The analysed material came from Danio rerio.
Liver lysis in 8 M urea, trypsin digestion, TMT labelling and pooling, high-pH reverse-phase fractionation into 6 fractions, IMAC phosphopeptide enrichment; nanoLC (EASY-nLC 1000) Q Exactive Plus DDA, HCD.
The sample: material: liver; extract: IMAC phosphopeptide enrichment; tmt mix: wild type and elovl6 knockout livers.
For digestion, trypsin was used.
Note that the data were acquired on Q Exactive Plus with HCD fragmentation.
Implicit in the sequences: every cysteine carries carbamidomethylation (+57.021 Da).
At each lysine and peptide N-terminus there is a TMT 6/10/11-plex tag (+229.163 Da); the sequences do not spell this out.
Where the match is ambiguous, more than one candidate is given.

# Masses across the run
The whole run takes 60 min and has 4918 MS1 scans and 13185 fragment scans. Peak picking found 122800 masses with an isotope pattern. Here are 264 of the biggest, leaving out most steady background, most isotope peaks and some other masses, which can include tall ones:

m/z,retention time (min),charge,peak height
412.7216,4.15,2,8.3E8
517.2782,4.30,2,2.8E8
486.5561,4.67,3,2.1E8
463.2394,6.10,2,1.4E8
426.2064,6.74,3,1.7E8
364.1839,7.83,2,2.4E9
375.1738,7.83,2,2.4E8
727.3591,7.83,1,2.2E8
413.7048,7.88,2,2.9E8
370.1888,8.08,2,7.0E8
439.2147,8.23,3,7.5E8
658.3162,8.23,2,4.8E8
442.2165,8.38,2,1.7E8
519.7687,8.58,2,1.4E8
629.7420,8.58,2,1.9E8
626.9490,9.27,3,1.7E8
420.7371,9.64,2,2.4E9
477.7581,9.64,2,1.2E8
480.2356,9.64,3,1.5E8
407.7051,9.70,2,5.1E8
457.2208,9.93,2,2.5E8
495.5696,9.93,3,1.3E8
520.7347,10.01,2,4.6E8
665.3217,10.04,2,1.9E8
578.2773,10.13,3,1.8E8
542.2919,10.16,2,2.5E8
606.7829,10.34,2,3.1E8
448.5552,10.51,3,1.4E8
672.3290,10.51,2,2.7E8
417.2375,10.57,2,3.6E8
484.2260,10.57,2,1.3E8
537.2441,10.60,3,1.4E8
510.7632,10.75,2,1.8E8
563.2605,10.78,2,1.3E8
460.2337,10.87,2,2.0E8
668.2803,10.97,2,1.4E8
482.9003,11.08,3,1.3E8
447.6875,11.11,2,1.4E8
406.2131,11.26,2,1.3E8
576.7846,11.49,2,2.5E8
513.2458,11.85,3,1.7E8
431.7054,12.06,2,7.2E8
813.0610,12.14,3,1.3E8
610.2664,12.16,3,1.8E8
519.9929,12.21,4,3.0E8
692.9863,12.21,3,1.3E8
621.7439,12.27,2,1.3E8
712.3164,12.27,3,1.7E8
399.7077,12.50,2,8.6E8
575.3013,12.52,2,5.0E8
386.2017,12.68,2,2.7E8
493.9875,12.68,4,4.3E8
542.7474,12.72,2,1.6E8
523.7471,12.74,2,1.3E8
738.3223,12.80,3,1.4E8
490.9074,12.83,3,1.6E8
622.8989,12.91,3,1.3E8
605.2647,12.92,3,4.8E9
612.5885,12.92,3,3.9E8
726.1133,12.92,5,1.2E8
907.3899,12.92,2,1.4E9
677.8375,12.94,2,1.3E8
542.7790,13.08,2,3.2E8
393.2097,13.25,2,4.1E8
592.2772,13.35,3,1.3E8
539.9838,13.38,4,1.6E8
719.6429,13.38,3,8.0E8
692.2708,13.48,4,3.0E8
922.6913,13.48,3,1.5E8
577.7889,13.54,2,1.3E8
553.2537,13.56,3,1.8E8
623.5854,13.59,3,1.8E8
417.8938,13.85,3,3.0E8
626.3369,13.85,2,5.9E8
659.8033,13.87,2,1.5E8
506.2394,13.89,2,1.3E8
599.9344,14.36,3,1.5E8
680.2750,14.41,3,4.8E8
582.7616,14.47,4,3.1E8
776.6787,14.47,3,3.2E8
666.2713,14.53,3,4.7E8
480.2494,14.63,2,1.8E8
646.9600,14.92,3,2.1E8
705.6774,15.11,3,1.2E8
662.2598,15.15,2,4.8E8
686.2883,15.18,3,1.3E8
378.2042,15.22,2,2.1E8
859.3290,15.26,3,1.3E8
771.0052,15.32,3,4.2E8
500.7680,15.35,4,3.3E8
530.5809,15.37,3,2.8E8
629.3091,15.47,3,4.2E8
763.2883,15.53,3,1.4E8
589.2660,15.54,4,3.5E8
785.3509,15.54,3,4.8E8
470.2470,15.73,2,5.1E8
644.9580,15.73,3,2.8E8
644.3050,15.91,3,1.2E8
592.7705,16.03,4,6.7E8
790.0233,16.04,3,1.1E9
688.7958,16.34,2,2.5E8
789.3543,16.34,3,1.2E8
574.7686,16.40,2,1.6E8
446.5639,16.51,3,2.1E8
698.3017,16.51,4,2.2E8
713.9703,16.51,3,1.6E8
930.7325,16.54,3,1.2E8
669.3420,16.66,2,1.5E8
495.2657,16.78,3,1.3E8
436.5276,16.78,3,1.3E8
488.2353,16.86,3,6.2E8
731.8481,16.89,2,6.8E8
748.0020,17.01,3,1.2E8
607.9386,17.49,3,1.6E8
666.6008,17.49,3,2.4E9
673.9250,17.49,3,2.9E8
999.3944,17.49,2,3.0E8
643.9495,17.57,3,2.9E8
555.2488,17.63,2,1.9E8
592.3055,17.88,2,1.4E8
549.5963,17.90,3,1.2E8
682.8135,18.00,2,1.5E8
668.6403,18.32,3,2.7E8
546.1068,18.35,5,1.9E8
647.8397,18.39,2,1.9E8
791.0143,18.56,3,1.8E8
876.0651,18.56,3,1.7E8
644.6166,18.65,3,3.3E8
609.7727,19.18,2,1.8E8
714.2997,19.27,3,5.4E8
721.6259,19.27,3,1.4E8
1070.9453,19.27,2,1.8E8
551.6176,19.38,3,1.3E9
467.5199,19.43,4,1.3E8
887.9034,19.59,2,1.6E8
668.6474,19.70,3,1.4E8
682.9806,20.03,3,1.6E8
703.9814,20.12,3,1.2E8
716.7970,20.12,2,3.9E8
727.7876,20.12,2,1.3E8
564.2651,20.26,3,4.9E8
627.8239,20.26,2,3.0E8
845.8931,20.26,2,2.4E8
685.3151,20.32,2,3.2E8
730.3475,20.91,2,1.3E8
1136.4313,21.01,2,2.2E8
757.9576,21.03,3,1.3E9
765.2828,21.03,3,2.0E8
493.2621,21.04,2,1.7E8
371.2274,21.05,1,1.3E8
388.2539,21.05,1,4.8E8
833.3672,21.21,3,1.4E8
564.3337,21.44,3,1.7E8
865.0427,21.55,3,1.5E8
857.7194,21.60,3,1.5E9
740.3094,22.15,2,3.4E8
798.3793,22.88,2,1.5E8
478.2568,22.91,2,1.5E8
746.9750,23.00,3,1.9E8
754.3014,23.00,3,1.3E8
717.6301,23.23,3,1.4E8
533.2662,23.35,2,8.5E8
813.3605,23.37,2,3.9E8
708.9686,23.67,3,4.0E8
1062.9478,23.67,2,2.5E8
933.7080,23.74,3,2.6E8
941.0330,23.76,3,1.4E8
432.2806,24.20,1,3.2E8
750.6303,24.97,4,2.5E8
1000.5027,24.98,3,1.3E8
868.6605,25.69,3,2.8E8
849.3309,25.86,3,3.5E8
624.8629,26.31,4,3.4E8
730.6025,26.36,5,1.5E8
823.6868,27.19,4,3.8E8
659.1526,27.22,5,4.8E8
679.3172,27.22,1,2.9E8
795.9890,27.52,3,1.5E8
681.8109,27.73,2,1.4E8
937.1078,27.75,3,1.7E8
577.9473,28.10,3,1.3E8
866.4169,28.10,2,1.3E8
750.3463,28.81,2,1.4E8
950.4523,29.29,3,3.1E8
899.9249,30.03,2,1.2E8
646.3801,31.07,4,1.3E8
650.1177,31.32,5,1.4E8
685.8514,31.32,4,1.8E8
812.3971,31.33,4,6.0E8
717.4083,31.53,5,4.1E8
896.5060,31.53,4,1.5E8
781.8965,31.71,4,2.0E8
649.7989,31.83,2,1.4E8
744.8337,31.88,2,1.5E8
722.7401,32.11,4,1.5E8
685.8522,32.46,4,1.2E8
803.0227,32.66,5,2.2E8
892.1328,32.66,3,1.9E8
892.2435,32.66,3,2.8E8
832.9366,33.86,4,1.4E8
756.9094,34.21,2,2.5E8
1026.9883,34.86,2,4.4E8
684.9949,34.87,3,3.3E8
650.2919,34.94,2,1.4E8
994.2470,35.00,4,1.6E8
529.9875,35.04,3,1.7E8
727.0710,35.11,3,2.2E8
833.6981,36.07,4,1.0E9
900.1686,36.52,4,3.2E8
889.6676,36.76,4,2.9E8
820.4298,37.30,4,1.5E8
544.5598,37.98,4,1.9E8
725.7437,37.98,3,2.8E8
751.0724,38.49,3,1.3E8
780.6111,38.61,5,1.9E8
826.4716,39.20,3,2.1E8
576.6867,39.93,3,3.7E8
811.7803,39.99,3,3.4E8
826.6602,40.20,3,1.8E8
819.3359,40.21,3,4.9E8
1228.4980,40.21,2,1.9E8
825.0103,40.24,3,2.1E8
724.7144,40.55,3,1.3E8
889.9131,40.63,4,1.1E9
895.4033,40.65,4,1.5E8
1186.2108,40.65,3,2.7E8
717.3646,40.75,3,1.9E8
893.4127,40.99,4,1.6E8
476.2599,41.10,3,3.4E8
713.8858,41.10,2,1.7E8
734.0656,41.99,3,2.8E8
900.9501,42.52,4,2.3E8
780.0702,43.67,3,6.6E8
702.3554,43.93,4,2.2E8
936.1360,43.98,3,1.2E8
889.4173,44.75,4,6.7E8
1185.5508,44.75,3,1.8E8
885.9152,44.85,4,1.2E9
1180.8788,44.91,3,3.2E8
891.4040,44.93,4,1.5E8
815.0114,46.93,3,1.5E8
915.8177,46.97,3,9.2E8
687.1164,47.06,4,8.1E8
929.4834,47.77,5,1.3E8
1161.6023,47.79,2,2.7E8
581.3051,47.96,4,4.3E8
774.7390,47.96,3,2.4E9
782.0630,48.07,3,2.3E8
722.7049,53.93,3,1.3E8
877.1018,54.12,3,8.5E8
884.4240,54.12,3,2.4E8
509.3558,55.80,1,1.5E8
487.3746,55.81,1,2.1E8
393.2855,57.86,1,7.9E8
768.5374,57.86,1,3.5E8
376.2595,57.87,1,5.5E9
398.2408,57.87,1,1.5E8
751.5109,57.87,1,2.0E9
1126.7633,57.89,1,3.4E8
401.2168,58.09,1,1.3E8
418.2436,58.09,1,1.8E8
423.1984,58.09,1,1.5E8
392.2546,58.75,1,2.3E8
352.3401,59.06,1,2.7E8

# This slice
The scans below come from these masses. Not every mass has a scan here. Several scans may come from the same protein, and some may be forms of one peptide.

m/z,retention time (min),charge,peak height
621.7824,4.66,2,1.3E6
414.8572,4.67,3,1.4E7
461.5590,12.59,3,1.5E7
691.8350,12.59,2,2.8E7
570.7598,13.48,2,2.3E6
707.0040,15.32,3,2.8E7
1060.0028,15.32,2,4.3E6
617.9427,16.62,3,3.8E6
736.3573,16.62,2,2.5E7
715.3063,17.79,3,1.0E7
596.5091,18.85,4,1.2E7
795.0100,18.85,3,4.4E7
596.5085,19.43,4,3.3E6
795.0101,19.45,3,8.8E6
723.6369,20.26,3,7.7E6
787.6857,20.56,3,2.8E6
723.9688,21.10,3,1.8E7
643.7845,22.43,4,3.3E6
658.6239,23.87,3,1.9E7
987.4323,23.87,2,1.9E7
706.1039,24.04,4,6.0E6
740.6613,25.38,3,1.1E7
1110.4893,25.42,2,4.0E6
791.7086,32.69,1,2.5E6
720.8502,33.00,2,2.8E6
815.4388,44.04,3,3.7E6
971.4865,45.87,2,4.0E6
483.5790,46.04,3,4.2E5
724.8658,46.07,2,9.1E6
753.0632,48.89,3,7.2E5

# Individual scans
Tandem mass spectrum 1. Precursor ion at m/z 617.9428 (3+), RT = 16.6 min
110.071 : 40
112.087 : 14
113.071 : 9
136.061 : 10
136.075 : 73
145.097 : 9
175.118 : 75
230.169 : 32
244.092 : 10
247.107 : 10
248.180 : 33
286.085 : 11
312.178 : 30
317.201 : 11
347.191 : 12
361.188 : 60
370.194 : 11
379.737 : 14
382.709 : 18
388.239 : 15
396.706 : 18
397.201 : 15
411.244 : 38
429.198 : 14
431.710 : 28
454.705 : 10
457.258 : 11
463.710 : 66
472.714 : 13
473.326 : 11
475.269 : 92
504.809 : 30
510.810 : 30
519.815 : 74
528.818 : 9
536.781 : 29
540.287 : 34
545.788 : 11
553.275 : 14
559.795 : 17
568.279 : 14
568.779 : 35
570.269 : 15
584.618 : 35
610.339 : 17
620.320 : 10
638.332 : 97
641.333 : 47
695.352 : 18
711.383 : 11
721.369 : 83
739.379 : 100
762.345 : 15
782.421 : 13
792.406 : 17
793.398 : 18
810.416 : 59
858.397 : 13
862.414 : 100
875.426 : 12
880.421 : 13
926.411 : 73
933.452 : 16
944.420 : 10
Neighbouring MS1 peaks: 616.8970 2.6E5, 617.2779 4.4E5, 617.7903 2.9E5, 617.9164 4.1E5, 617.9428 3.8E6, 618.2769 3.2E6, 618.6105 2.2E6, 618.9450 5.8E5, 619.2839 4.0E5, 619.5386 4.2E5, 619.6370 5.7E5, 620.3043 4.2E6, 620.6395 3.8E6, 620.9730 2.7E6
Peptide matches:
#1 SASYTASS[Phospho]M[Oxidation]TEVHR, 0.95
Peak identities:
mz,ion
110.07,immonium H
112.09,immonium R-NH3
136.08,immonium Y
175.12,y(1)
230.17,tag ion
312.18,y(2)
317.20,b(1)
388.24,b(2)
411.24,y(3)
429.20,y(7)-H3PO4 2+
457.26,b(3)-H2O
472.71,y(8)-H3PO4 2+
475.27,b(3)
540.29,y(4)
610.34,a(4)
620.32,b(4)-H2O
638.33,b(4)
641.33,y(5)
711.38,a(5)
721.37,b(5)-H2O
739.38,b(5)
782.42,a(6)
792.41,b(6)-H2O
810.42,b(6)
926.41,precursor 2+
944.42,y(8)-H3PO4

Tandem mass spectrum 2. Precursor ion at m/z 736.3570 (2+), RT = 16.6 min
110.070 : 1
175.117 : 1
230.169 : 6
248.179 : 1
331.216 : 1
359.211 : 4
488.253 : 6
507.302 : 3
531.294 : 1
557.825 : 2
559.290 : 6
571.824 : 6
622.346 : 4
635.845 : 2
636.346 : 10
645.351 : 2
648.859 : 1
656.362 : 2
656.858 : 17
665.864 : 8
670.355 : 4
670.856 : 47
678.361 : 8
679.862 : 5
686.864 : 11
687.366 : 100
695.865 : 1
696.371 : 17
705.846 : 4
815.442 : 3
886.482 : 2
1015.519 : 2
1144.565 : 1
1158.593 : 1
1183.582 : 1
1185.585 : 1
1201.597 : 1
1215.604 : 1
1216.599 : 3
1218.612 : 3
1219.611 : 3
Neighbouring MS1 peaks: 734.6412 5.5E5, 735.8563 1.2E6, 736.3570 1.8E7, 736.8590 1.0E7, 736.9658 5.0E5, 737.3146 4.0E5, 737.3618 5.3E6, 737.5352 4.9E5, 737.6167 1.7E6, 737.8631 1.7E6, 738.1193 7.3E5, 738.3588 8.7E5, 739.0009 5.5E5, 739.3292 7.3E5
Peptide matches: none found

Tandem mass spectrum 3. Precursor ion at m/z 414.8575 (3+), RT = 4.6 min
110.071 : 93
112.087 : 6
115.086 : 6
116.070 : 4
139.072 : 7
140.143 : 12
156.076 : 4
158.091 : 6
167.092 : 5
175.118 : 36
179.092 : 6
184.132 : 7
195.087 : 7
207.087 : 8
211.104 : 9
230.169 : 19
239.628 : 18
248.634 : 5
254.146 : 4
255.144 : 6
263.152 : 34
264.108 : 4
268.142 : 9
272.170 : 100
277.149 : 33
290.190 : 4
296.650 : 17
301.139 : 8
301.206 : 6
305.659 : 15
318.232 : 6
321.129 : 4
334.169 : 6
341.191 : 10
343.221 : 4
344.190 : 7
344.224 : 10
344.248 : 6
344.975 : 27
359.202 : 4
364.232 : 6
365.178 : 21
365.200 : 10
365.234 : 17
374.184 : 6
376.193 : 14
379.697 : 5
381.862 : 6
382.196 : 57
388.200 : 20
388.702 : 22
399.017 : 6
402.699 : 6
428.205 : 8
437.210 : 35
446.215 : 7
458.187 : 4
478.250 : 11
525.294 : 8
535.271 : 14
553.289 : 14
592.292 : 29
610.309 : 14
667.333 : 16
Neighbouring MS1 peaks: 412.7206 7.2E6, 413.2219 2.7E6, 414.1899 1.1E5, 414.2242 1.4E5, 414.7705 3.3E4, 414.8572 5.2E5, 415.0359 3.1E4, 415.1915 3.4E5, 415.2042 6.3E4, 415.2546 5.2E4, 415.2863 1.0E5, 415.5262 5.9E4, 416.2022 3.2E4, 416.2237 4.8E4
Peptide matches:
#1 ADHGGHS[Phospho]PR, 0.99
Peak identities:
mz,ion
110.07,immonium H
112.09,immonium R-NH3
158.09,y(1)-NH3
167.09,HG-CO internal
175.12,y(1)
195.09,HG internal
230.17,tag ion
239.63,y(4)-H3PO4 2+
255.14,y(2)-NH3
268.14,b(3)-H2O 2+
272.17,y(2)
277.15,b(3) 2+
301.21,b(1)
305.66,b(4) 2+
334.17,b(5) 2+
341.19,y(3)-H3PO4
365.18,y(7)-H3PO4 2+
382.20,precursor-H3PO4 3+
402.70,b(6) 2+
437.21,b(7)-H3PO4 2+
478.25,y(4)-H3PO4
525.29,a(3)
535.27,y(5)-H3PO4
553.29,b(3)
610.31,b(4)
667.33,b(5)

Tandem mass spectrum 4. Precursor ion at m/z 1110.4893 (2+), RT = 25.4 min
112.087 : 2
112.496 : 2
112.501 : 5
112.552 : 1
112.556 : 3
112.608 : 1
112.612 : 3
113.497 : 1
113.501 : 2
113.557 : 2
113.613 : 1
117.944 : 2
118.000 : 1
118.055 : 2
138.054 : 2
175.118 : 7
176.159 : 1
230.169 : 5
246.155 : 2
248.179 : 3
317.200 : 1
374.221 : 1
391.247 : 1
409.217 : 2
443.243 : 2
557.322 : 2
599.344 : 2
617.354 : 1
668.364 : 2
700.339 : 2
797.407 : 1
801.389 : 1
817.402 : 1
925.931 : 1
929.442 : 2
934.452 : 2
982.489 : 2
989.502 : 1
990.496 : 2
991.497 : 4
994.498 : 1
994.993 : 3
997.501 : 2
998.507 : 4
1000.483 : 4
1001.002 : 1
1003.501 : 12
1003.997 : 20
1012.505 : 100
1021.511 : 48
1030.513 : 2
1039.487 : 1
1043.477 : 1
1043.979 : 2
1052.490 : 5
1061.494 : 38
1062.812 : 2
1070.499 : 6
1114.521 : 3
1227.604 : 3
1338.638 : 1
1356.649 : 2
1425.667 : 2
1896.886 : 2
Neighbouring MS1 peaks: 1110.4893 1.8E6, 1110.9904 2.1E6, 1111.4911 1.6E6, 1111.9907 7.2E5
Peptide matches:
#1 SGS[Phospho]RS[Phospho]EINAGATYQYAR, 0.98
Peak identities:
mz,ion
112.09,immonium R-NH3
175.12,y(1)
230.17,tag ion
246.16,y(2)
317.20,b(1)
374.22,b(2)
409.22,y(3)
443.24,b(3)-H3PO4
599.34,b(4)-H3PO4
700.34,y(5)
801.39,y(6)
929.44,y(8)
1000.48,y(9)
1061.49,precursor-H3PO4 2+
1114.52,y(10)
1227.60,y(11)
1338.64,y(12)-H2O
1356.65,y(12)
1425.67,y(13)-H3PO4

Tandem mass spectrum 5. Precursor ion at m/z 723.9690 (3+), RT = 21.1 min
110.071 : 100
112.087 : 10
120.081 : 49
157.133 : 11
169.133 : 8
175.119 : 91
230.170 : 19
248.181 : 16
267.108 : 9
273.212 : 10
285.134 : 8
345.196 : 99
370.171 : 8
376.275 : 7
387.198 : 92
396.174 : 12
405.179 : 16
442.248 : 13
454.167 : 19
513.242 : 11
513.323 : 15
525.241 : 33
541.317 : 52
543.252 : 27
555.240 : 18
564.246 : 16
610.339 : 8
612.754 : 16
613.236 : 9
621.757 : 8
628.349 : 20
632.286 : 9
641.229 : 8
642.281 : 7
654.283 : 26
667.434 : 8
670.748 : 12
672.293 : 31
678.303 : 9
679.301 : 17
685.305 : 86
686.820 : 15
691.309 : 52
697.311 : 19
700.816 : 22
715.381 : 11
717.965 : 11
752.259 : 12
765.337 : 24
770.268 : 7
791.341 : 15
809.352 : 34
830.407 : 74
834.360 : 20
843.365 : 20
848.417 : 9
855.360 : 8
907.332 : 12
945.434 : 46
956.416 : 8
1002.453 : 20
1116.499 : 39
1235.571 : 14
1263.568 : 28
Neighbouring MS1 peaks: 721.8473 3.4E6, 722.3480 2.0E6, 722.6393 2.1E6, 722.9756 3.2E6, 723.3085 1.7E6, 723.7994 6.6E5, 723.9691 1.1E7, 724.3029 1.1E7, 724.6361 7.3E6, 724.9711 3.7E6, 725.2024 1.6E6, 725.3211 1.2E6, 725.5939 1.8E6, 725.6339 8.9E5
Peptide matches:
#1 DPVSSDN[Deamidated]GNFHESS[Phospho]PDR, 0.90
Peak identities:
mz,ion
110.07,immonium H
112.09,immonium R-NH3
120.08,immonium F
175.12,y(1)
230.17,tag ion
267.11,HE internal
285.13,FH internal
345.20,b(1)
370.17,y(3)-NH3
387.20,y(3)
405.18,y(7)-H3PO4 2+
442.25,b(2)
454.17,y(7) 2+
513.32,a(3)
541.32,b(3)
543.25,y(5)-H3PO4
564.25,y(10)-H3PO4 2+
610.34,b(4)-H2O
613.24,y(10) 2+
621.76,y(11)-H3PO4 2+
628.35,b(4)
641.23,y(5)
670.75,y(11) 2+
672.29,y(6)-H3PO4
691.31,precursor-H3PO4 3+
700.82,b(11) 2+
715.38,b(5)
717.97,precursor-H2O 3+
752.26,y(6)-H2O
765.34,b(12) 2+
770.27,y(6)
809.35,y(7)-H3PO4
830.41,b(6)
843.37,b(14)-H3PO4 2+
907.33,y(7)
945.43,b(7)
956.42,y(8)-H3PO4
1002.45,b(8)
1116.50,b(9)
1235.57,a(10)
1263.57,b(10)

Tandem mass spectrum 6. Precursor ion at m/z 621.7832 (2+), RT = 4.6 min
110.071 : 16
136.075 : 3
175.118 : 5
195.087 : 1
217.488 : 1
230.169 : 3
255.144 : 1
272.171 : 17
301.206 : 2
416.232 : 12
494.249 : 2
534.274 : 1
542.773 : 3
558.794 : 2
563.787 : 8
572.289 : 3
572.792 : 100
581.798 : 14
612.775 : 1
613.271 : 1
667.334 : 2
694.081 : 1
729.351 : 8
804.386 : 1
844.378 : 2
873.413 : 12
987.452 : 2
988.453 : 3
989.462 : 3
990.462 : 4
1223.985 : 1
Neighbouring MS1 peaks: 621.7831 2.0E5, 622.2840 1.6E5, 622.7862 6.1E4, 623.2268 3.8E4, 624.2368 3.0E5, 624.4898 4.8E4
Same neutral mass as scan 3, at another charge and at about the same time. Shared peaks include scan 3's b(1), b(5), y(1) and y(2).
Peptide matches:
#1 ADHGGHS[Phospho]PR, 0.99
Peak identities:
mz,ion
110.07,immonium H
175.12,y(1)
195.09,HG internal
230.17,tag ion
255.14,y(2)-NH3
272.17,y(2)
301.21,b(1)
416.23,b(2)
572.79,precursor-H3PO4 2+
612.78,precursor-H2O 2+
613.27,precursor-NH3 2+
667.33,b(5)
729.35,y(7)-H3PO4
804.39,b(6)
844.38,y(8)-H3PO4
873.41,b(7)-H3PO4

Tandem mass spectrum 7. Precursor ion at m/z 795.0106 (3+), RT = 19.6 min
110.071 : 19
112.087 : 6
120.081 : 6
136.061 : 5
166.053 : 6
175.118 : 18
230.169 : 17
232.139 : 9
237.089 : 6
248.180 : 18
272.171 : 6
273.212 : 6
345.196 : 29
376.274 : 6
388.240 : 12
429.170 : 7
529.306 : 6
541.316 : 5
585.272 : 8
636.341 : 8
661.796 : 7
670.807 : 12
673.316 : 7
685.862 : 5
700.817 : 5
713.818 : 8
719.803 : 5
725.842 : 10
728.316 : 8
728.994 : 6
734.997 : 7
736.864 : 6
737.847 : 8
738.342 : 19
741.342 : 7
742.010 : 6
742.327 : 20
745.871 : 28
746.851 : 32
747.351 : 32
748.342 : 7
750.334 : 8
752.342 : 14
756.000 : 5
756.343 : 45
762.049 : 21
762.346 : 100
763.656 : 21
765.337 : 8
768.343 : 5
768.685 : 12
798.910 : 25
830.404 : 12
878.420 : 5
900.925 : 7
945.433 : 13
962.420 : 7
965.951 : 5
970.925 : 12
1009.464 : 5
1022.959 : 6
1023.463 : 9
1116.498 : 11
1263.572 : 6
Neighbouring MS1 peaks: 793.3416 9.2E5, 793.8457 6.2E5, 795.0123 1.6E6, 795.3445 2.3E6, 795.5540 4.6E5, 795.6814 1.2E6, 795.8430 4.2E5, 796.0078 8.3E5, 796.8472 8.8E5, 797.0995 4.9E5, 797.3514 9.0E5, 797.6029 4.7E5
Against scan 5, the neutral mass is about 213.12 Da heavier. Shared peaks include scan 5's b(3), b(6), b(7), b(9), b(10), b(11) 2+, b(12) 2+ and y(1).
Peptide matches:
#1 DPVSSDN[Deamidated]GNFHES[Phospho]SPDRGR, 0.90
Peak identities:
mz,ion
110.07,immonium H
112.09,immonium R-NH3
120.08,immonium F
175.12,y(1)
230.17,tag ion
232.14,y(2)
345.20,b(1)
388.24,y(3)
541.32,b(3)
585.27,y(10)-H3PO4 2+
670.81,y(12)-H3PO4 2+
700.82,b(11) 2+
728.32,y(13)-H3PO4 2+
762.35,precursor-H3PO4 3+
765.34,b(12) 2+
830.40,b(6)
945.43,b(7)
970.93,y(18)-H3PO4 2+
1116.50,b(9)
1263.57,b(10)

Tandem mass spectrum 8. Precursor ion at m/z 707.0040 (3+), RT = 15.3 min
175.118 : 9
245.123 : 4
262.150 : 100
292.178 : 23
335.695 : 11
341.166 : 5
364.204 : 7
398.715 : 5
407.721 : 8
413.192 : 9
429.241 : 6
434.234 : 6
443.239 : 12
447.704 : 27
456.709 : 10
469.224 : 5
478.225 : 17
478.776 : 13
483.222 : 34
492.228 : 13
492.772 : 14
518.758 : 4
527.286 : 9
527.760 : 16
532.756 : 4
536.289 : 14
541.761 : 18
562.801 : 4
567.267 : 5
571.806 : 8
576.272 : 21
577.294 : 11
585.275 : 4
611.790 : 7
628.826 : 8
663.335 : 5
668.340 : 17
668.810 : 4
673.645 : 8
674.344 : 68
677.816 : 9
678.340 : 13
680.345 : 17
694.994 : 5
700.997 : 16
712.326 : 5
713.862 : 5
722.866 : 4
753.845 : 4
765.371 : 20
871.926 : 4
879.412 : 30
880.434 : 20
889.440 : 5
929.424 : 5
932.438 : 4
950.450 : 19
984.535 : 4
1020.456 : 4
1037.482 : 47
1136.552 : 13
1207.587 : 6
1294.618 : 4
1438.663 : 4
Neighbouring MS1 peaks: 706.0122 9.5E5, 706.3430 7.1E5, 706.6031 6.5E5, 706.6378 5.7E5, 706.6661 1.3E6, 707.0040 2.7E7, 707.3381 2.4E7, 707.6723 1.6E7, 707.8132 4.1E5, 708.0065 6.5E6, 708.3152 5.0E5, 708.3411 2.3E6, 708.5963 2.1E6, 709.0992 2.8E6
Peptide matches:
#1 RQS[Phospho]SGSAVSANSTVTDSR, 0.99
Peak identities:
mz,ion
175.12,y(1)
245.12,y(2)-NH3
262.15,y(2)
292.18,b(3)-H3PO4 2+
335.70,b(4)-H3PO4 2+
341.17,b(3) 2+
364.20,b(5)-H3PO4 2+
407.72,b(6)-H3PO4 2+
413.19,b(5) 2+
443.24,b(7)-H3PO4 2+
447.70,b(6)-H2O 2+
456.71,b(6) 2+
478.23,y(4)
483.22,b(7)-H2O 2+
492.23,b(7) 2+
492.77,b(8)-H3PO4 2+
532.76,b(8)-H2O 2+
536.29,b(9)-H3PO4 2+
541.76,b(8) 2+
571.81,b(10)-H3PO4 2+
576.27,b(9)-H2O 2+
577.29,y(5)
585.28,b(9) 2+
611.79,b(10)-H2O 2+
628.83,b(11)-H3PO4 2+
668.81,b(11)-H2O 2+
674.34,precursor-H3PO4 3+
677.82,b(11) 2+
678.34,y(6)
701.00,precursor-H2O 3+
712.33,b(12)-H2O 2+
722.87,b(13)-H3PO4 2+
765.37,y(7)
879.41,y(8)
880.43,b(16)-H3PO4 2+
929.42,b(16) 2+
932.44,y(9)-H2O
950.45,y(9)
984.54,b(8)-H3PO4
1020.46,y(10)-NH3
1037.48,y(10)
1136.55,y(11)
1207.59,y(12)
1294.62,y(13)
1438.66,y(15)

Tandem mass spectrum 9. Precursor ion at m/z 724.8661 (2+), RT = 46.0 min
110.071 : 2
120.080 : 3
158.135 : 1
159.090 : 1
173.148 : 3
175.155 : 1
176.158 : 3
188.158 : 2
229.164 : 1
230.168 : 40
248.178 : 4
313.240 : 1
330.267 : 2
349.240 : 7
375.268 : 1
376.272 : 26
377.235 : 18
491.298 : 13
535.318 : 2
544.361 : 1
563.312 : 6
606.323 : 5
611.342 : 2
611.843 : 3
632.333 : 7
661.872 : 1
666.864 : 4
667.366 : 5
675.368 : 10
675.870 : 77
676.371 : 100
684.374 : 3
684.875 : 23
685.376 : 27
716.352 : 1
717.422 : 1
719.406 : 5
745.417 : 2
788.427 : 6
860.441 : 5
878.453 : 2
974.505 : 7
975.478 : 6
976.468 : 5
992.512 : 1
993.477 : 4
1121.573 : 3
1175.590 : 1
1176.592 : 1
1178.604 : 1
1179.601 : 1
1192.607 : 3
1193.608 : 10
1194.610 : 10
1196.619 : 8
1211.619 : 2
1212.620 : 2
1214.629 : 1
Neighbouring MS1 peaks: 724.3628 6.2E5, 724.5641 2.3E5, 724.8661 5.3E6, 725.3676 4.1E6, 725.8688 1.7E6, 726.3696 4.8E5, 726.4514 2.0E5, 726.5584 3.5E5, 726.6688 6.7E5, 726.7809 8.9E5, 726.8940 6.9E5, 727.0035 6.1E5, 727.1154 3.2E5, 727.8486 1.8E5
Peptide matches:
#1 FWS[Phospho]IDDK, 0.99
Peak identities:
mz,ion
120.08,immonium F
159.09,immonium W
230.17,tag ion
349.24,a(1)
376.27,y(1)
377.24,b(1)
491.30,y(2)
535.32,a(2)
563.31,b(2)
606.32,y(3)
632.33,b(3)-H3PO4
675.87,precursor-H3PO4 2+
676.37,precursor-H3PO4 2+ 13C
719.41,y(4)
745.42,b(4)-H3PO4
788.43,y(5)-H3PO4
860.44,b(5)-H3PO4
974.51,y(6)-H3PO4

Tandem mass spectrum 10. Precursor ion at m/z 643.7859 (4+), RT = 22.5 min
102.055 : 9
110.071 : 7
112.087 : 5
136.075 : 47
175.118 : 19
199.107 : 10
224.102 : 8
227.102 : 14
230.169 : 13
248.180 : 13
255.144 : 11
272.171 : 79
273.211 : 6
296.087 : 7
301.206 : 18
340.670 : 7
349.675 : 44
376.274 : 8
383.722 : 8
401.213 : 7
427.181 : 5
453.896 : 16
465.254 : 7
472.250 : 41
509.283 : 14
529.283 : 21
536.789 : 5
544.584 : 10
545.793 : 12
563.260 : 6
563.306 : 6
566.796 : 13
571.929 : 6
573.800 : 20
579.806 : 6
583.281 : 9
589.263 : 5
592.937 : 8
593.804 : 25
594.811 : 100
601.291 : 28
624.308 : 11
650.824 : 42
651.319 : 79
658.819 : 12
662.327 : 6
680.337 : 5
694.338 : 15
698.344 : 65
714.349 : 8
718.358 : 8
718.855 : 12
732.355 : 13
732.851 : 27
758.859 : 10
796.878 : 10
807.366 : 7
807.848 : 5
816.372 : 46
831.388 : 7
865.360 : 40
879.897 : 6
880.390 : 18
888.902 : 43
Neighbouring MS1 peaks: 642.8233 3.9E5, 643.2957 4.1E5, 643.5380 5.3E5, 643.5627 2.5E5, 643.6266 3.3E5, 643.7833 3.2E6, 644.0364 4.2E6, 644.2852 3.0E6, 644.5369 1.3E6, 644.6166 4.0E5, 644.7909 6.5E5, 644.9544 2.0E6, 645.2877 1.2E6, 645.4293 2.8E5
Peptide matches: unknown

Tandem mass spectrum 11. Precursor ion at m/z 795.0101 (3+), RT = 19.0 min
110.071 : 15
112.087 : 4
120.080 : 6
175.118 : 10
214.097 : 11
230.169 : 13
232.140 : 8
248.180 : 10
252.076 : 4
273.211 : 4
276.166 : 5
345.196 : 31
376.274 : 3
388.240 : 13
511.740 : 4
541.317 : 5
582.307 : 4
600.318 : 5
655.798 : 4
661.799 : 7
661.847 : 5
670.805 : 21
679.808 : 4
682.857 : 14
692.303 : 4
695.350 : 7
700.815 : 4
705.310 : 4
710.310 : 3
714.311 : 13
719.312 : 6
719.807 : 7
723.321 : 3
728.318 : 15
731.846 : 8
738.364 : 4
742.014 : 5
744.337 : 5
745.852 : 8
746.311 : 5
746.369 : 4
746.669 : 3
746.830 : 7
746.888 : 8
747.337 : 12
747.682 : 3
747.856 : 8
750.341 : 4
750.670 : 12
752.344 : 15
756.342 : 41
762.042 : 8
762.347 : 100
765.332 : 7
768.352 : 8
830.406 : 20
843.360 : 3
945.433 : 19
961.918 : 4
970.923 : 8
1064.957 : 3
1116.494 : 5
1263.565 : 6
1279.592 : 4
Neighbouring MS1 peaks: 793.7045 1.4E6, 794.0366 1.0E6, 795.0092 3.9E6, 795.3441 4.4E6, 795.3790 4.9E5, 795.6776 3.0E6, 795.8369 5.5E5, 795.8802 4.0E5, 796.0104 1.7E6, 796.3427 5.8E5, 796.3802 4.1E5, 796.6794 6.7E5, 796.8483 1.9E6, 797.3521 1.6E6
Same precursor as scan 7. Shared peaks include scan 7's b(7), b(9), b(10), b(11) 2+, b(12) 2+, y(1), y(2) and y(3).
Peptide matches:
#1 DPVSSDN[Deamidated]GNFHES[Phospho]SPDRGR, 0.90
Peak identities:
mz,ion
110.07,immonium H
112.09,immonium R-NH3
120.08,immonium F
175.12,y(1)
230.17,tag ion
232.14,y(2)
345.20,b(1)
388.24,y(3)
511.74,y(9)-H3PO4 2+
541.32,b(3)
582.31,y(5)-H2O
600.32,y(5)
670.81,y(12)-H3PO4 2+
692.30,b(11)-NH3 2+
700.82,b(11) 2+
728.32,y(13)-H3PO4 2+
762.35,precursor-H3PO4 3+
765.33,b(12) 2+
830.41,b(6)
843.36,b(14)-H3PO4 2+
945.43,b(7)
970.92,y(18)-H3PO4 2+
1116.49,b(9)
1263.57,b(10)

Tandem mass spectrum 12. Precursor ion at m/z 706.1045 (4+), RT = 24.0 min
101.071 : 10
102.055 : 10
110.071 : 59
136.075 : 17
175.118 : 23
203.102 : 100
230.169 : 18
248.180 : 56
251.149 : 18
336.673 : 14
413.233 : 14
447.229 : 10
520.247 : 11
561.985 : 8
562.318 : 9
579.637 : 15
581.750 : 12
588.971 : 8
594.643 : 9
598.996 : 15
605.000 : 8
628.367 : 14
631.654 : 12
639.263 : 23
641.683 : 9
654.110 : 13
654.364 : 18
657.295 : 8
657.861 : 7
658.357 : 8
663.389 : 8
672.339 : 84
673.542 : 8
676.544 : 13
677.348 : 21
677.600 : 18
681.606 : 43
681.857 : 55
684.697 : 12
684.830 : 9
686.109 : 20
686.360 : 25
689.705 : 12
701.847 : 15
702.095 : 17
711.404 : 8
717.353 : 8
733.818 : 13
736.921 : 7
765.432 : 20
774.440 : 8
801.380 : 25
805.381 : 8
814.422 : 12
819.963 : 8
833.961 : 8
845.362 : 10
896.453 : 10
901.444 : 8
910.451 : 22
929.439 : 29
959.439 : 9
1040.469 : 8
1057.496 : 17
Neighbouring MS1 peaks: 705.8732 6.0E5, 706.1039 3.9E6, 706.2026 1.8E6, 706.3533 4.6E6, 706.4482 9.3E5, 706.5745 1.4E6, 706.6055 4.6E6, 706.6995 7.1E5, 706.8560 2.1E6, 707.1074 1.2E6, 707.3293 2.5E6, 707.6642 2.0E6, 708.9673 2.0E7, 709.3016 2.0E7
Peptide matches:
#1 NS[Phospho]GKHTFLFGHQQEPQSGQR, 0.80
#2 NSGKHT[Phospho]FLFGHQQEPQSGQR, 0.20
The doubt is over which residue is modified.
Peak identities (first sequence):
mz,ion
101.07,immonium Q
102.06,immonium E
110.07,immonium H
175.12,y(1)
230.17,tag ion
336.67,y(6) 2+
413.23,b(2)-H3PO4
447.23,y(4)
520.25,y(9)-H2O 2+
588.97,b(11) 3+
631.65,b(12) 3+
663.39,b(8)-H3PO4 2+
672.34,y(6)
681.61,precursor-H3PO4 4+
681.86,precursor-H3PO4 4+ 13C
701.85,precursor-NH3 4+
702.10,precursor-NH3 4+ 13C
717.35,b(14) 3+
736.92,b(9)-H3PO4 2+
765.43,b(10)-H3PO4 2+
801.38,y(7)
814.42,b(10) 2+
833.96,b(11)-H3PO4 2+
929.44,y(8)
1040.47,y(9)-NH3
1057.50,y(9)

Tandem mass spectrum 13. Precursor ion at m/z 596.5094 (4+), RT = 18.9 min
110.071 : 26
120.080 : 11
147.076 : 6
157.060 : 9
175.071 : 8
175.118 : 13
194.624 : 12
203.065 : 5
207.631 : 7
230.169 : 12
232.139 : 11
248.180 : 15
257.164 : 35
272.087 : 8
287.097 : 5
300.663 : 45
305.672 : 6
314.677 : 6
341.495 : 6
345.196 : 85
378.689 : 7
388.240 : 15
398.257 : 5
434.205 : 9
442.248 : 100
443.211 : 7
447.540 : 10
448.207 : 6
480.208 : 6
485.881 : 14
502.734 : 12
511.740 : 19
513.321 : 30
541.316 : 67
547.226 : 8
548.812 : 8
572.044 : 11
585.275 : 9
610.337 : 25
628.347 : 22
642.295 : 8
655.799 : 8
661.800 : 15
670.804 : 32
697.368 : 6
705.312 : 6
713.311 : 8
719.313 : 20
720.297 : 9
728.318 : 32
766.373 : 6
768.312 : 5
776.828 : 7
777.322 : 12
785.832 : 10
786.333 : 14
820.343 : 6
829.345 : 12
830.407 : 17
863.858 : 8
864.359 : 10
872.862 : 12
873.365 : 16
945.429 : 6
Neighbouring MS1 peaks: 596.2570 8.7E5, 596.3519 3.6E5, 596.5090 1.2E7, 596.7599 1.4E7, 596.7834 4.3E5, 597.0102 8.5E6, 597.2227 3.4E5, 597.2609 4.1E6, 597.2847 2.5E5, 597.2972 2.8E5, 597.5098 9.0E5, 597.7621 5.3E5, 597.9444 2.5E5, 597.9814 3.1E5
Same neutral mass as scan 11, in a different charge state and at about the same time. Recurring here: that scan's b(1), b(3), b(6), b(7), y(1), y(2) and y(3).
Peptide matches:
#1 DPVSSDN[Deamidated]GNFHES[Phospho]SPDRGR, 0.90
Peak identities:
mz,ion
110.07,immonium H
120.08,immonium F
147.08,SS-CO internal
157.06,SS-H2O internal
175.07,SS internal
175.12,y(1)
194.62,y(3) 2+
203.07,SD internal
230.17,tag ion
232.14,y(2)
287.10,N[Deamidated]GN internal
300.66,y(5) 2+
345.20,b(1)
378.69,y(7)-H3PO4 2+
388.24,y(3)
442.25,b(2)
443.21,y(8)-H3PO4 2+
511.74,y(9)-H3PO4 2+
513.32,a(3)
541.32,b(3)
585.28,y(10)-H3PO4 2+
610.34,b(4)-H2O
628.35,b(4)
642.30,y(11)-H3PO4 2+
670.80,y(12)-H3PO4 2+
697.37,b(5)-H2O
728.32,y(13)-H3PO4 2+
785.83,y(14)-H3PO4 2+
786.33,y(14)-H3PO4 2+ 13C
829.35,y(15)-H3PO4 2+
830.41,b(6)
872.86,y(16)-H3PO4 2+
873.37,y(16)-H3PO4 2+ 13C
945.43,b(7)

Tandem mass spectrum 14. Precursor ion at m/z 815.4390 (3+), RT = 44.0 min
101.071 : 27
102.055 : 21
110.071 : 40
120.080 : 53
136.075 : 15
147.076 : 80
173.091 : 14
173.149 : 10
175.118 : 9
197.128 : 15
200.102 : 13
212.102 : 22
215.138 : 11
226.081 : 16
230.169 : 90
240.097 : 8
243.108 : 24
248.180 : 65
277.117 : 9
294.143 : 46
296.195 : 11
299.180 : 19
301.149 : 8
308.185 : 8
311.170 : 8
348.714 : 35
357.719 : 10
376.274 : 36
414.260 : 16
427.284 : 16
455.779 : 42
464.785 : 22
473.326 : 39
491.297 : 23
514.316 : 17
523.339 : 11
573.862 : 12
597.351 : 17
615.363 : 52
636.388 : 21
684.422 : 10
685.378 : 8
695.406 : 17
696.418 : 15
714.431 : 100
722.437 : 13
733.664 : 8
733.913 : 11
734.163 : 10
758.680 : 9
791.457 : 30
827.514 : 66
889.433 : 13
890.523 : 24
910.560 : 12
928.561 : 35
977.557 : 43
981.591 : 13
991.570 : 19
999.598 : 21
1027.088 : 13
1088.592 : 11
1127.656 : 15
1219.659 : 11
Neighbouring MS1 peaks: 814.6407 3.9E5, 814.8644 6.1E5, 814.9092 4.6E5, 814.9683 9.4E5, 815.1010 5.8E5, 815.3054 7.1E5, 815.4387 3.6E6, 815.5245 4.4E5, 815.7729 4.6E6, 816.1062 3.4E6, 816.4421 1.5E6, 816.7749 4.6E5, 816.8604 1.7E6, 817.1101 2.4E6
Peptide matches:
#1 GNLTVLTAQNQSVS[Phospho]KAFQ, 0.99
Peak identities:
mz,ion
101.07,immonium Q
120.08,immonium F
147.08,y(1)
173.09,TA internal
197.13,LT-H2O internal
200.10,AQ internal
215.14,LT internal
230.17,tag ion
243.11,QN internal
277.12,y(2)-NH3
294.14,y(2)
301.15,TAQ internal
514.32,b(3)
597.35,b(4)-H2O
615.36,b(4)
696.42,b(5)-H2O
714.43,b(5)
722.44,y(4)
791.46,y(5)-H3PO4
827.51,b(6)
889.43,y(5)
890.52,y(6)-H3PO4
928.56,b(7)
977.56,y(7)-H3PO4
981.59,b(8)-H2O
991.57,b(15)-H3PO4 2+
999.60,b(8)
1027.09,b(16)-H3PO4 2+
1127.66,b(9)
1219.66,y(9)-H3PO4

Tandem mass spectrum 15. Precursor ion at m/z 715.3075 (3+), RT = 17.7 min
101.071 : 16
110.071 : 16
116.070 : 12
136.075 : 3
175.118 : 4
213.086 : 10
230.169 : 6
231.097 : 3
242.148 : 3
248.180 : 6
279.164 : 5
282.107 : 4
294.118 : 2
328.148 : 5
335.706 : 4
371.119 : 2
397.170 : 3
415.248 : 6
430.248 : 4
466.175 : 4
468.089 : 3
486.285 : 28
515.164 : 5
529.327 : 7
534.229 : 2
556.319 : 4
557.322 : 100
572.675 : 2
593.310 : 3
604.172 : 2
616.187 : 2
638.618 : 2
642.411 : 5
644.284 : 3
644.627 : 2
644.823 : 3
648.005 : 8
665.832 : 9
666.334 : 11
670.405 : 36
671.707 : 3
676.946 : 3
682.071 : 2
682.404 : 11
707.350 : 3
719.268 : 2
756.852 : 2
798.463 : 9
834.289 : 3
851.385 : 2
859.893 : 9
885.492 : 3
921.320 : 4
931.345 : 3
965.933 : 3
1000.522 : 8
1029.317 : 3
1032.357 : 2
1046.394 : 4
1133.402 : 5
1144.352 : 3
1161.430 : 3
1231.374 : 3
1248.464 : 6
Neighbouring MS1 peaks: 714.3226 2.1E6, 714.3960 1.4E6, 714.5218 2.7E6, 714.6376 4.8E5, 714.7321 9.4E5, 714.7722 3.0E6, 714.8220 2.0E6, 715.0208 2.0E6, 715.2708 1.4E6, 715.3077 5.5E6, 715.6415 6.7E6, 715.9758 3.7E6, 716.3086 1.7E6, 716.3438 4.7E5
Peptide matches: unidentified

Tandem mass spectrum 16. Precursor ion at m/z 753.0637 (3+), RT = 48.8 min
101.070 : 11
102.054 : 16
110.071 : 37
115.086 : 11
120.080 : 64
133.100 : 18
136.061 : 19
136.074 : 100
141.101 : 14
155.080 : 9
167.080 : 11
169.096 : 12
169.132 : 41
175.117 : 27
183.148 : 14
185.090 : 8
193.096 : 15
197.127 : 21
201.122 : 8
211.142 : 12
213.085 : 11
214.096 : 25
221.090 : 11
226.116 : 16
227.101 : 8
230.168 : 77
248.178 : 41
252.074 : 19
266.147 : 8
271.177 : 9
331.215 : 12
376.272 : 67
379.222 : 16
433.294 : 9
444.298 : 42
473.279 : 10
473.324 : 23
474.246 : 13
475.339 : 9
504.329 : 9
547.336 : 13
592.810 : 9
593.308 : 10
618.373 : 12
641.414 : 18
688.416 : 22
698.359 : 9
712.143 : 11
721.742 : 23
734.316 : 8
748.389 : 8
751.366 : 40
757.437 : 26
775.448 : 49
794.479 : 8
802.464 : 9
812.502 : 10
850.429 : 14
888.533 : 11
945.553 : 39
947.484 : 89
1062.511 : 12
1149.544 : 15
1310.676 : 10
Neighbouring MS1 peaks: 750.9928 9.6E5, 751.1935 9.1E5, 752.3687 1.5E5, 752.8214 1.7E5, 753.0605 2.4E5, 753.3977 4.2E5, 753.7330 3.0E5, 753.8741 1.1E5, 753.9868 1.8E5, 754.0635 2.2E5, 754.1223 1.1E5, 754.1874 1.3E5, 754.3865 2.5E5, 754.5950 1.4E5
Peptide matches:
#1 TLPFSLGYSDPVGQYVER, 0.99
Peak identities:
mz,ion
101.07,immonium Q
102.05,immonium E
120.08,immonium F
136.07,immonium Y
169.13,PV-CO internal
175.12,y(1)
183.15,LP-CO internal
185.09,DP-CO internal
193.10,GY-CO internal
197.13,PV internal
201.12,SL internal
211.14,LP internal
213.09,DP internal
221.09,GY internal
230.17,tag ion
331.22,b(1)
444.30,b(2)
474.25,y(8) 2+
688.42,b(4)
751.37,y(6)
757.44,b(5)-H2O
775.45,b(5)
850.43,y(7)
888.53,b(6)
945.55,b(7)
947.48,y(8)
1062.51,y(9)
1149.54,y(10)
1310.68,b(10)

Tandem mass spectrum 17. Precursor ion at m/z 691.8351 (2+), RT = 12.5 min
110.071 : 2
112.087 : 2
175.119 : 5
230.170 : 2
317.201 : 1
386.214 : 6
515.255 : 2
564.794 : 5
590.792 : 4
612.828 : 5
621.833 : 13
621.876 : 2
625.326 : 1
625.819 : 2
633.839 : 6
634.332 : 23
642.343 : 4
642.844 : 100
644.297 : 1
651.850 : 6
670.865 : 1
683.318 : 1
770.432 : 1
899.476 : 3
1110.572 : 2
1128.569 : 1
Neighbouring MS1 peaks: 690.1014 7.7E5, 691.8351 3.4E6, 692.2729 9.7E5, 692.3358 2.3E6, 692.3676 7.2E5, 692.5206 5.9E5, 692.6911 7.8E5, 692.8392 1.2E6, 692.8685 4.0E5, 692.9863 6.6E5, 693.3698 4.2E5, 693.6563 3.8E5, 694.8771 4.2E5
Peptide matches:
#1 SVS[Phospho]REEPNR, 0.90
#2 S[Phospho]VSREEPNR, 0.05
The doubt is over which residue is modified.
Peak identities (first sequence):
mz,ion
112.09,immonium R-NH3
175.12,y(1)
230.17,tag ion
317.20,b(1)
386.21,y(3)
515.26,y(4)
642.84,precursor-H3PO4 2+
644.30,y(5)
683.32,precursor-NH3 2+
770.43,b(5)-H3PO4
899.48,b(6)-H3PO4
1110.57,b(8)-H3PO4

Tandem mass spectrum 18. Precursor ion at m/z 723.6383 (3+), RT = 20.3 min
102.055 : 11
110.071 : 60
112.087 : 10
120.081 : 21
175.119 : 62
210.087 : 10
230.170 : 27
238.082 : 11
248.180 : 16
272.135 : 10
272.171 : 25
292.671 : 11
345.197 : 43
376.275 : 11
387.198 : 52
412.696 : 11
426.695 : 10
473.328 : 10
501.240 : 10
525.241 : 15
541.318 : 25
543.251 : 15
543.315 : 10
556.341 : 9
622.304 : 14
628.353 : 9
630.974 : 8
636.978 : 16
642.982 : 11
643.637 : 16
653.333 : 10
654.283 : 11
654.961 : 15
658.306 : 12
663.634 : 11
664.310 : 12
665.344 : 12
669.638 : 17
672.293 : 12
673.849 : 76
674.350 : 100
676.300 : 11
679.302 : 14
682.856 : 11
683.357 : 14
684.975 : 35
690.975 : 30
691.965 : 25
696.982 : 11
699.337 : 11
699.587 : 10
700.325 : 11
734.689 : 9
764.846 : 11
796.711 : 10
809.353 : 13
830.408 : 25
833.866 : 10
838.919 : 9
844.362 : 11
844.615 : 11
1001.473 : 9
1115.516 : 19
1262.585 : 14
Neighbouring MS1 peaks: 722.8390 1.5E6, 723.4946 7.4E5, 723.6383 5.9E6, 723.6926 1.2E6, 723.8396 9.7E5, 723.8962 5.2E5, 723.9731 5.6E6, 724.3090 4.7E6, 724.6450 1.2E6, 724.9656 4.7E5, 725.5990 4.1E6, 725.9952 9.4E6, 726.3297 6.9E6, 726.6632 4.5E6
Compared with scan 5, this peptide measures about 0.99 Da lighter. Recurring here: scan 5's b(1), b(3), b(4), b(6), y(1) and y(3). Shifted by that mass, divided by the ion's charge: scan 5's b(8) to 1001.47, b(9) to 1115.52, b(10) to 1262.59, b(11) 2+ to 700.33, b(12) 2+ to 764.85.
Peptide matches:
#1 DPVSSDNGNFHESS[Phospho]PDR, 0.90
#2 DPVSSDNGNFHES[Phospho]SPDR, 0.10
The doubt is over which residue is modified.
Peak identities (first sequence):
mz,ion
102.06,immonium E
110.07,immonium H
112.09,immonium R-NH3
120.08,immonium F
175.12,y(1)
230.17,tag ion
272.14,y(2)-H2O
345.20,b(1)
387.20,y(3)
541.32,b(3)
543.25,y(5)-H3PO4
628.35,b(4)
672.29,y(6)-H3PO4
690.98,precursor-H3PO4 3+
700.33,b(11) 2+
764.85,b(12) 2+
809.35,y(7)-H3PO4
830.41,b(6)
1001.47,b(8)
1115.52,b(9)
1262.59,b(10)

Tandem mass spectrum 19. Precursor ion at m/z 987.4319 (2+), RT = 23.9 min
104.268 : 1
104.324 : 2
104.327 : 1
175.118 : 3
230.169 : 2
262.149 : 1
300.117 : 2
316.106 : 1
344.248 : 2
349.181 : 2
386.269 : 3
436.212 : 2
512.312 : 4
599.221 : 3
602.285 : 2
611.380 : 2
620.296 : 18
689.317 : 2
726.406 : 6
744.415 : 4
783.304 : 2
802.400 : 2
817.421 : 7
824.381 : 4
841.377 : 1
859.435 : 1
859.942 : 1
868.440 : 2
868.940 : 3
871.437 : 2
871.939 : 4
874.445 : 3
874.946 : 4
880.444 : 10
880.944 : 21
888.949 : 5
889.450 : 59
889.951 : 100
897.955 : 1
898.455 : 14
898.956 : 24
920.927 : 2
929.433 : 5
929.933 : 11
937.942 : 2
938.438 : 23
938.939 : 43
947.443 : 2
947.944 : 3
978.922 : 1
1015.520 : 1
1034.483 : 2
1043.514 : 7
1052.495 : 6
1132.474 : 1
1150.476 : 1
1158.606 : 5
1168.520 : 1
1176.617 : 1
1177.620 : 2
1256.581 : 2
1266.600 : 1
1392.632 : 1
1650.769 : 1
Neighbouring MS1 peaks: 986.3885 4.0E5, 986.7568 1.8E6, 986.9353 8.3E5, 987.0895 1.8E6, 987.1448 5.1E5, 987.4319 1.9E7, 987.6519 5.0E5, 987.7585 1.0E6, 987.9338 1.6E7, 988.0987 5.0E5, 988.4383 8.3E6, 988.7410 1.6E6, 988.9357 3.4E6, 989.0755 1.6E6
Peptide matches:
#1 RGS[Phospho]VDYSLS[Phospho]PSSSSR, 0.90
#2 RGS[Phospho]VDYSLSPS[Phospho]SSSR, 0.05
The doubt is over which residue is modified.
Peak identities (first sequence):
mz,ion
175.12,y(1)
230.17,tag ion
262.15,y(2)
349.18,y(3)
386.27,b(1)
436.21,y(4)
512.31,b(3)-H3PO4
602.29,y(6)-H2O
611.38,b(4)-H3PO4
620.30,y(6)
689.32,y(7)-H3PO4
726.41,b(5)-H3PO4
802.40,y(8)-H3PO4
824.38,b(5)
938.44,precursor-H3PO4 2+
938.94,precursor-H3PO4 2+ 13C
978.92,precursor-NH3 2+
1052.50,y(10)-H3PO4
1150.48,y(10)
1256.58,b(9)-H3PO4
1266.60,y(12)-H3PO4

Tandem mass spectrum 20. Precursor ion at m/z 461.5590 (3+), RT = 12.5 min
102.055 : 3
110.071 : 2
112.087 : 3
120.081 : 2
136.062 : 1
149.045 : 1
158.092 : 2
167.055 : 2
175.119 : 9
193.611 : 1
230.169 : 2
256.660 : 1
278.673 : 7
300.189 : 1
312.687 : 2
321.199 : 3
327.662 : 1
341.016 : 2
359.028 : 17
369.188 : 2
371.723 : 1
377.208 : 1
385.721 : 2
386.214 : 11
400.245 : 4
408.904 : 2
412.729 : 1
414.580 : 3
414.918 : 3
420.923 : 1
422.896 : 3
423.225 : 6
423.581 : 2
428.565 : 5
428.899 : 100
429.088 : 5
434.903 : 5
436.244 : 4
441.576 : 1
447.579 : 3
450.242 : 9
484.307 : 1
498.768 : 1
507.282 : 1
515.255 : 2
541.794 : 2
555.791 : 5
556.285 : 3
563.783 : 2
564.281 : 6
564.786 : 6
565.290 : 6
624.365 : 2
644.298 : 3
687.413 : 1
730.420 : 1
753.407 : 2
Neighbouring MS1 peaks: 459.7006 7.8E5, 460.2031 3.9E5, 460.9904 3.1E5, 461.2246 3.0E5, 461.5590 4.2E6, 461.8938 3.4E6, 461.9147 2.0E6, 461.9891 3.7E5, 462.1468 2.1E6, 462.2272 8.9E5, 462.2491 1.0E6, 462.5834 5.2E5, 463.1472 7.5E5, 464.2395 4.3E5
Same neutral mass as scan 17, in a different charge state and at about the same time. A modification may sit on another residue here, which would move the fragments between the two sites. The peaks in common include scan 17's y(1), y(3), y(4) and y(5).
Peptide matches:
#1 S[Phospho]VSREEPNR, 0.65
#2 SVS[Phospho]REEPNR, 0.30
The doubt is over which residue is modified.
Peak identities (first sequence):
mz,ion
102.06,immonium E
112.09,immonium R-NH3
158.09,y(1)-NH3
175.12,y(1)
193.61,y(3) 2+
230.17,tag ion
321.20,b(4)-H3PO4 2+
369.19,y(3)-NH3
385.72,b(5)-H3PO4 2+
386.21,y(3)
428.90,precursor-H3PO4 3+
450.24,b(6)-H3PO4 2+
498.77,b(7)-H3PO4 2+
515.26,y(4)
555.79,b(8)-H3PO4 2+
644.30,y(5)

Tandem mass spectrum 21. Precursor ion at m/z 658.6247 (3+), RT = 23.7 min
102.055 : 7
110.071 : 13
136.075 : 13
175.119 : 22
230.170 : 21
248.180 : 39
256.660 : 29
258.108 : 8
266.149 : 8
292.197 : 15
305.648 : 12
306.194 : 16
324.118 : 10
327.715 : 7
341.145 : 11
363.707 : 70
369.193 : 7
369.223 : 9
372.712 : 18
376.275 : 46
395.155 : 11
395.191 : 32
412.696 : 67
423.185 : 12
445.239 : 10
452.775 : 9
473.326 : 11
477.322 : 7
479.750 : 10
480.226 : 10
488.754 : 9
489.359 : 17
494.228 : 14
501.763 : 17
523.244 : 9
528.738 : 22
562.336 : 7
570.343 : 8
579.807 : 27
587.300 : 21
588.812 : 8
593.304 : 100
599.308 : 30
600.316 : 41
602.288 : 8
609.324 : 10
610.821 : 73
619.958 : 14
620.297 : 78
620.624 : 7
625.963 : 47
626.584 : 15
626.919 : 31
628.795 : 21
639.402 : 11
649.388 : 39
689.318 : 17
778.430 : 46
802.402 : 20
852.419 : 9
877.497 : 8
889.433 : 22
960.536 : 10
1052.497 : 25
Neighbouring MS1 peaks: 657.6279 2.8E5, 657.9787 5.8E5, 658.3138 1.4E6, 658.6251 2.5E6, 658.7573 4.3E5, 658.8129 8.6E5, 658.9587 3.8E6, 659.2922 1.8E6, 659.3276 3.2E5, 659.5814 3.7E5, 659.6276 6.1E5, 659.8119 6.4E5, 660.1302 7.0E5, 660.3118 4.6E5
Peptide matches:
#1 RGS[Phospho]VDYSLS[Phospho]PSSSSR, 0.99
Peak identities:
mz,ion
136.08,immonium Y
175.12,y(1)
230.17,tag ion
256.66,b(3)-H3PO4 2+
305.65,b(3) 2+
306.19,b(4)-H3PO4 2+
363.71,b(5)-H3PO4 2+
412.70,b(5) 2+
445.24,b(6)-H3PO4 2+
488.75,b(7)-H3PO4 2+
494.23,b(6) 2+
523.24,y(5)
528.74,b(7)-H2O 2+
602.29,y(6)-H2O
620.30,y(6)
625.96,precursor-H3PO4 3+
628.80,b(9)-H3PO4 2+
689.32,y(7)-H3PO4
802.40,y(8)-H3PO4
889.43,y(9)-H3PO4
1052.50,y(10)-H3PO4

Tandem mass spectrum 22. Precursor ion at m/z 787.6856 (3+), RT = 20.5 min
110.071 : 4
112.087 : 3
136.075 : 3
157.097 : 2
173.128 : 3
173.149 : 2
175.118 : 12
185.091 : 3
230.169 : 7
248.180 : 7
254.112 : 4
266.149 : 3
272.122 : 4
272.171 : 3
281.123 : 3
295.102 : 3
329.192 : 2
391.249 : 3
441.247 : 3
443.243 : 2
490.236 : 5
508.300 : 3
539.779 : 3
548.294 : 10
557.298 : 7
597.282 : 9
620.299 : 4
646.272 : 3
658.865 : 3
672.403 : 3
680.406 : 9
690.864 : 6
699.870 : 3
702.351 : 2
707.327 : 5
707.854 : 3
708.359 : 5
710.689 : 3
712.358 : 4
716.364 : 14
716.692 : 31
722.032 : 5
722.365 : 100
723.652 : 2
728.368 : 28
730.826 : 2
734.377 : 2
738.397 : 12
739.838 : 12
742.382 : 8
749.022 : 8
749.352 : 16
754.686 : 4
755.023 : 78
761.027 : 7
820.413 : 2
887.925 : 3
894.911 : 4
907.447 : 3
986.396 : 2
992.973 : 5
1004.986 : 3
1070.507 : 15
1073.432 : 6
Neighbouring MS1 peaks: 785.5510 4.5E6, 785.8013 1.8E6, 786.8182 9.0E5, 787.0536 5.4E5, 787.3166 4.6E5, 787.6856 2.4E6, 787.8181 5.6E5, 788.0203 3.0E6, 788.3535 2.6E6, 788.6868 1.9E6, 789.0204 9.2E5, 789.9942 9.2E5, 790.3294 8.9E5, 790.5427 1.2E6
Peptide matches:
#1 S[Phospho]GSRRGS[Phospho]VDYSLSPSSSSR, 0.45
#2 SGS[Phospho]RRGS[Phospho]VDYSLSPSSSSR, 0.45
#3 S[Phospho]GS[Phospho]RRGSVDYSLSPSSSSR, 0.05
The doubt is over which residue is modified.
Peak identities (first sequence):
mz,ion
112.09,immonium R-NH3
136.08,immonium Y
175.12,y(1)
230.17,tag ion
254.11,SPS-H2O internal
272.12,SPS internal
443.24,b(3)-H3PO4
490.24,b(7)-H3PO4 2+
597.28,b(9)-H3PO4 2+
620.30,y(6)
646.27,b(9) 2+
707.33,y(7)
755.02,precursor-H3PO4 3+
820.41,y(8)
907.45,y(9)
1070.51,y(10)

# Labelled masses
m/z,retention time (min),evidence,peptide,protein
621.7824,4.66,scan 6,ADHGGHS[Phospho]PR,scaf11
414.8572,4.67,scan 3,ADHGGHS[Phospho]PR,scaf11
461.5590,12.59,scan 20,S[Phospho]VSREEPNR (site uncertain),dspb
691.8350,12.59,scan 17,SVS[Phospho]REEPNR (site uncertain),dspb
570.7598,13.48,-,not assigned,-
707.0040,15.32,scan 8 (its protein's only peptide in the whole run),RQS[Phospho]SGSAVSANSTVTDSR,clasp1a (rests on one peptide)
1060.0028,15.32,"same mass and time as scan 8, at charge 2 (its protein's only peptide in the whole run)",RQS[Phospho]SGSAVSANSTVTDSR,clasp1a (rests on one peptide)
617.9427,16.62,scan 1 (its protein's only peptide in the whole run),SASYTASS[Phospho]M[Oxidation]TEVHR,calcrlb (rests on one peptide)
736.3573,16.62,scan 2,not assigned,-
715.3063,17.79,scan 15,not assigned,-
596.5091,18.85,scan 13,DPVSSDN[Deamidated]GNFHES[Phospho]SPDRGR,scaf11
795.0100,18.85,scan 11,DPVSSDN[Deamidated]GNFHES[Phospho]SPDRGR,scaf11
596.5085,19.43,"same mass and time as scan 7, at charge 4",DPVSSDN[Deamidated]GNFHES[Phospho]SPDRGR,scaf11
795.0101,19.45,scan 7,DPVSSDN[Deamidated]GNFHES[Phospho]SPDRGR,scaf11
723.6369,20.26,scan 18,DPVSSDNGNFHESS[Phospho]PDR (site uncertain),scaf11
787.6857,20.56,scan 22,S[Phospho]GSRRGS[Phospho]VDYSLSPSSSSR (site uncertain),dspb
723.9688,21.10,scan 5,DPVSSDN[Deamidated]GNFHESS[Phospho]PDR,scaf11
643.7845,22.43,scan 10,not assigned,-
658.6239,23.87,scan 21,RGS[Phospho]VDYSLS[Phospho]PSSSSR,dspb
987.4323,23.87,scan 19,RGS[Phospho]VDYSLS[Phospho]PSSSSR (site uncertain),dspb
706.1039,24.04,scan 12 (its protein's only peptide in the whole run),NS[Phospho]GKHTFLFGHQQEPQSGQR (site uncertain),mtmr11 (rests on one peptide)
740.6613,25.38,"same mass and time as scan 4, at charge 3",SGS[Phospho]RS[Phospho]EINAGATYQYAR,dspb
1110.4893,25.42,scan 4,SGS[Phospho]RS[Phospho]EINAGATYQYAR,dspb
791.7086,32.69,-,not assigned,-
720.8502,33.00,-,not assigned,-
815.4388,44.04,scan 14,GNLTVLTAQNQSVS[Phospho]KAFQ,hpd
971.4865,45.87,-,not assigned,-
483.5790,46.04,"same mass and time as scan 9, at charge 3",FWS[Phospho]IDDK,hpd
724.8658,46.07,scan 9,FWS[Phospho]IDDK,hpd
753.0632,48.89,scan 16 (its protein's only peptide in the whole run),TLPFSLGYSDPVGQYVER,nlrc3l1 (rests on one peptide)

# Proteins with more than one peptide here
- Scans 3, 5, 6, 7, 11, 13 and 18: 3 peptides of Protein SCAF11 isoform X1 (scaf11, A0AC58J8U3). These scans cover residues 844-852 and 892-910 of its 1321 residues.
- Scans 4, 17, 19, 20, 21 and 22: 4 peptides of Desmoplakin-B isoform X1 (dspb, A0AC58I232). These scans cover residues 17-33, 178-186 and 2681-2699 of its 2716 residues.
- Scans 9 and 14: 2 peptides of 4-hydroxyphenylpyruvate dioxygenase (hpd, Q6TGZ5). These scans cover residues 210-216 and 380-397 of its 397 residues.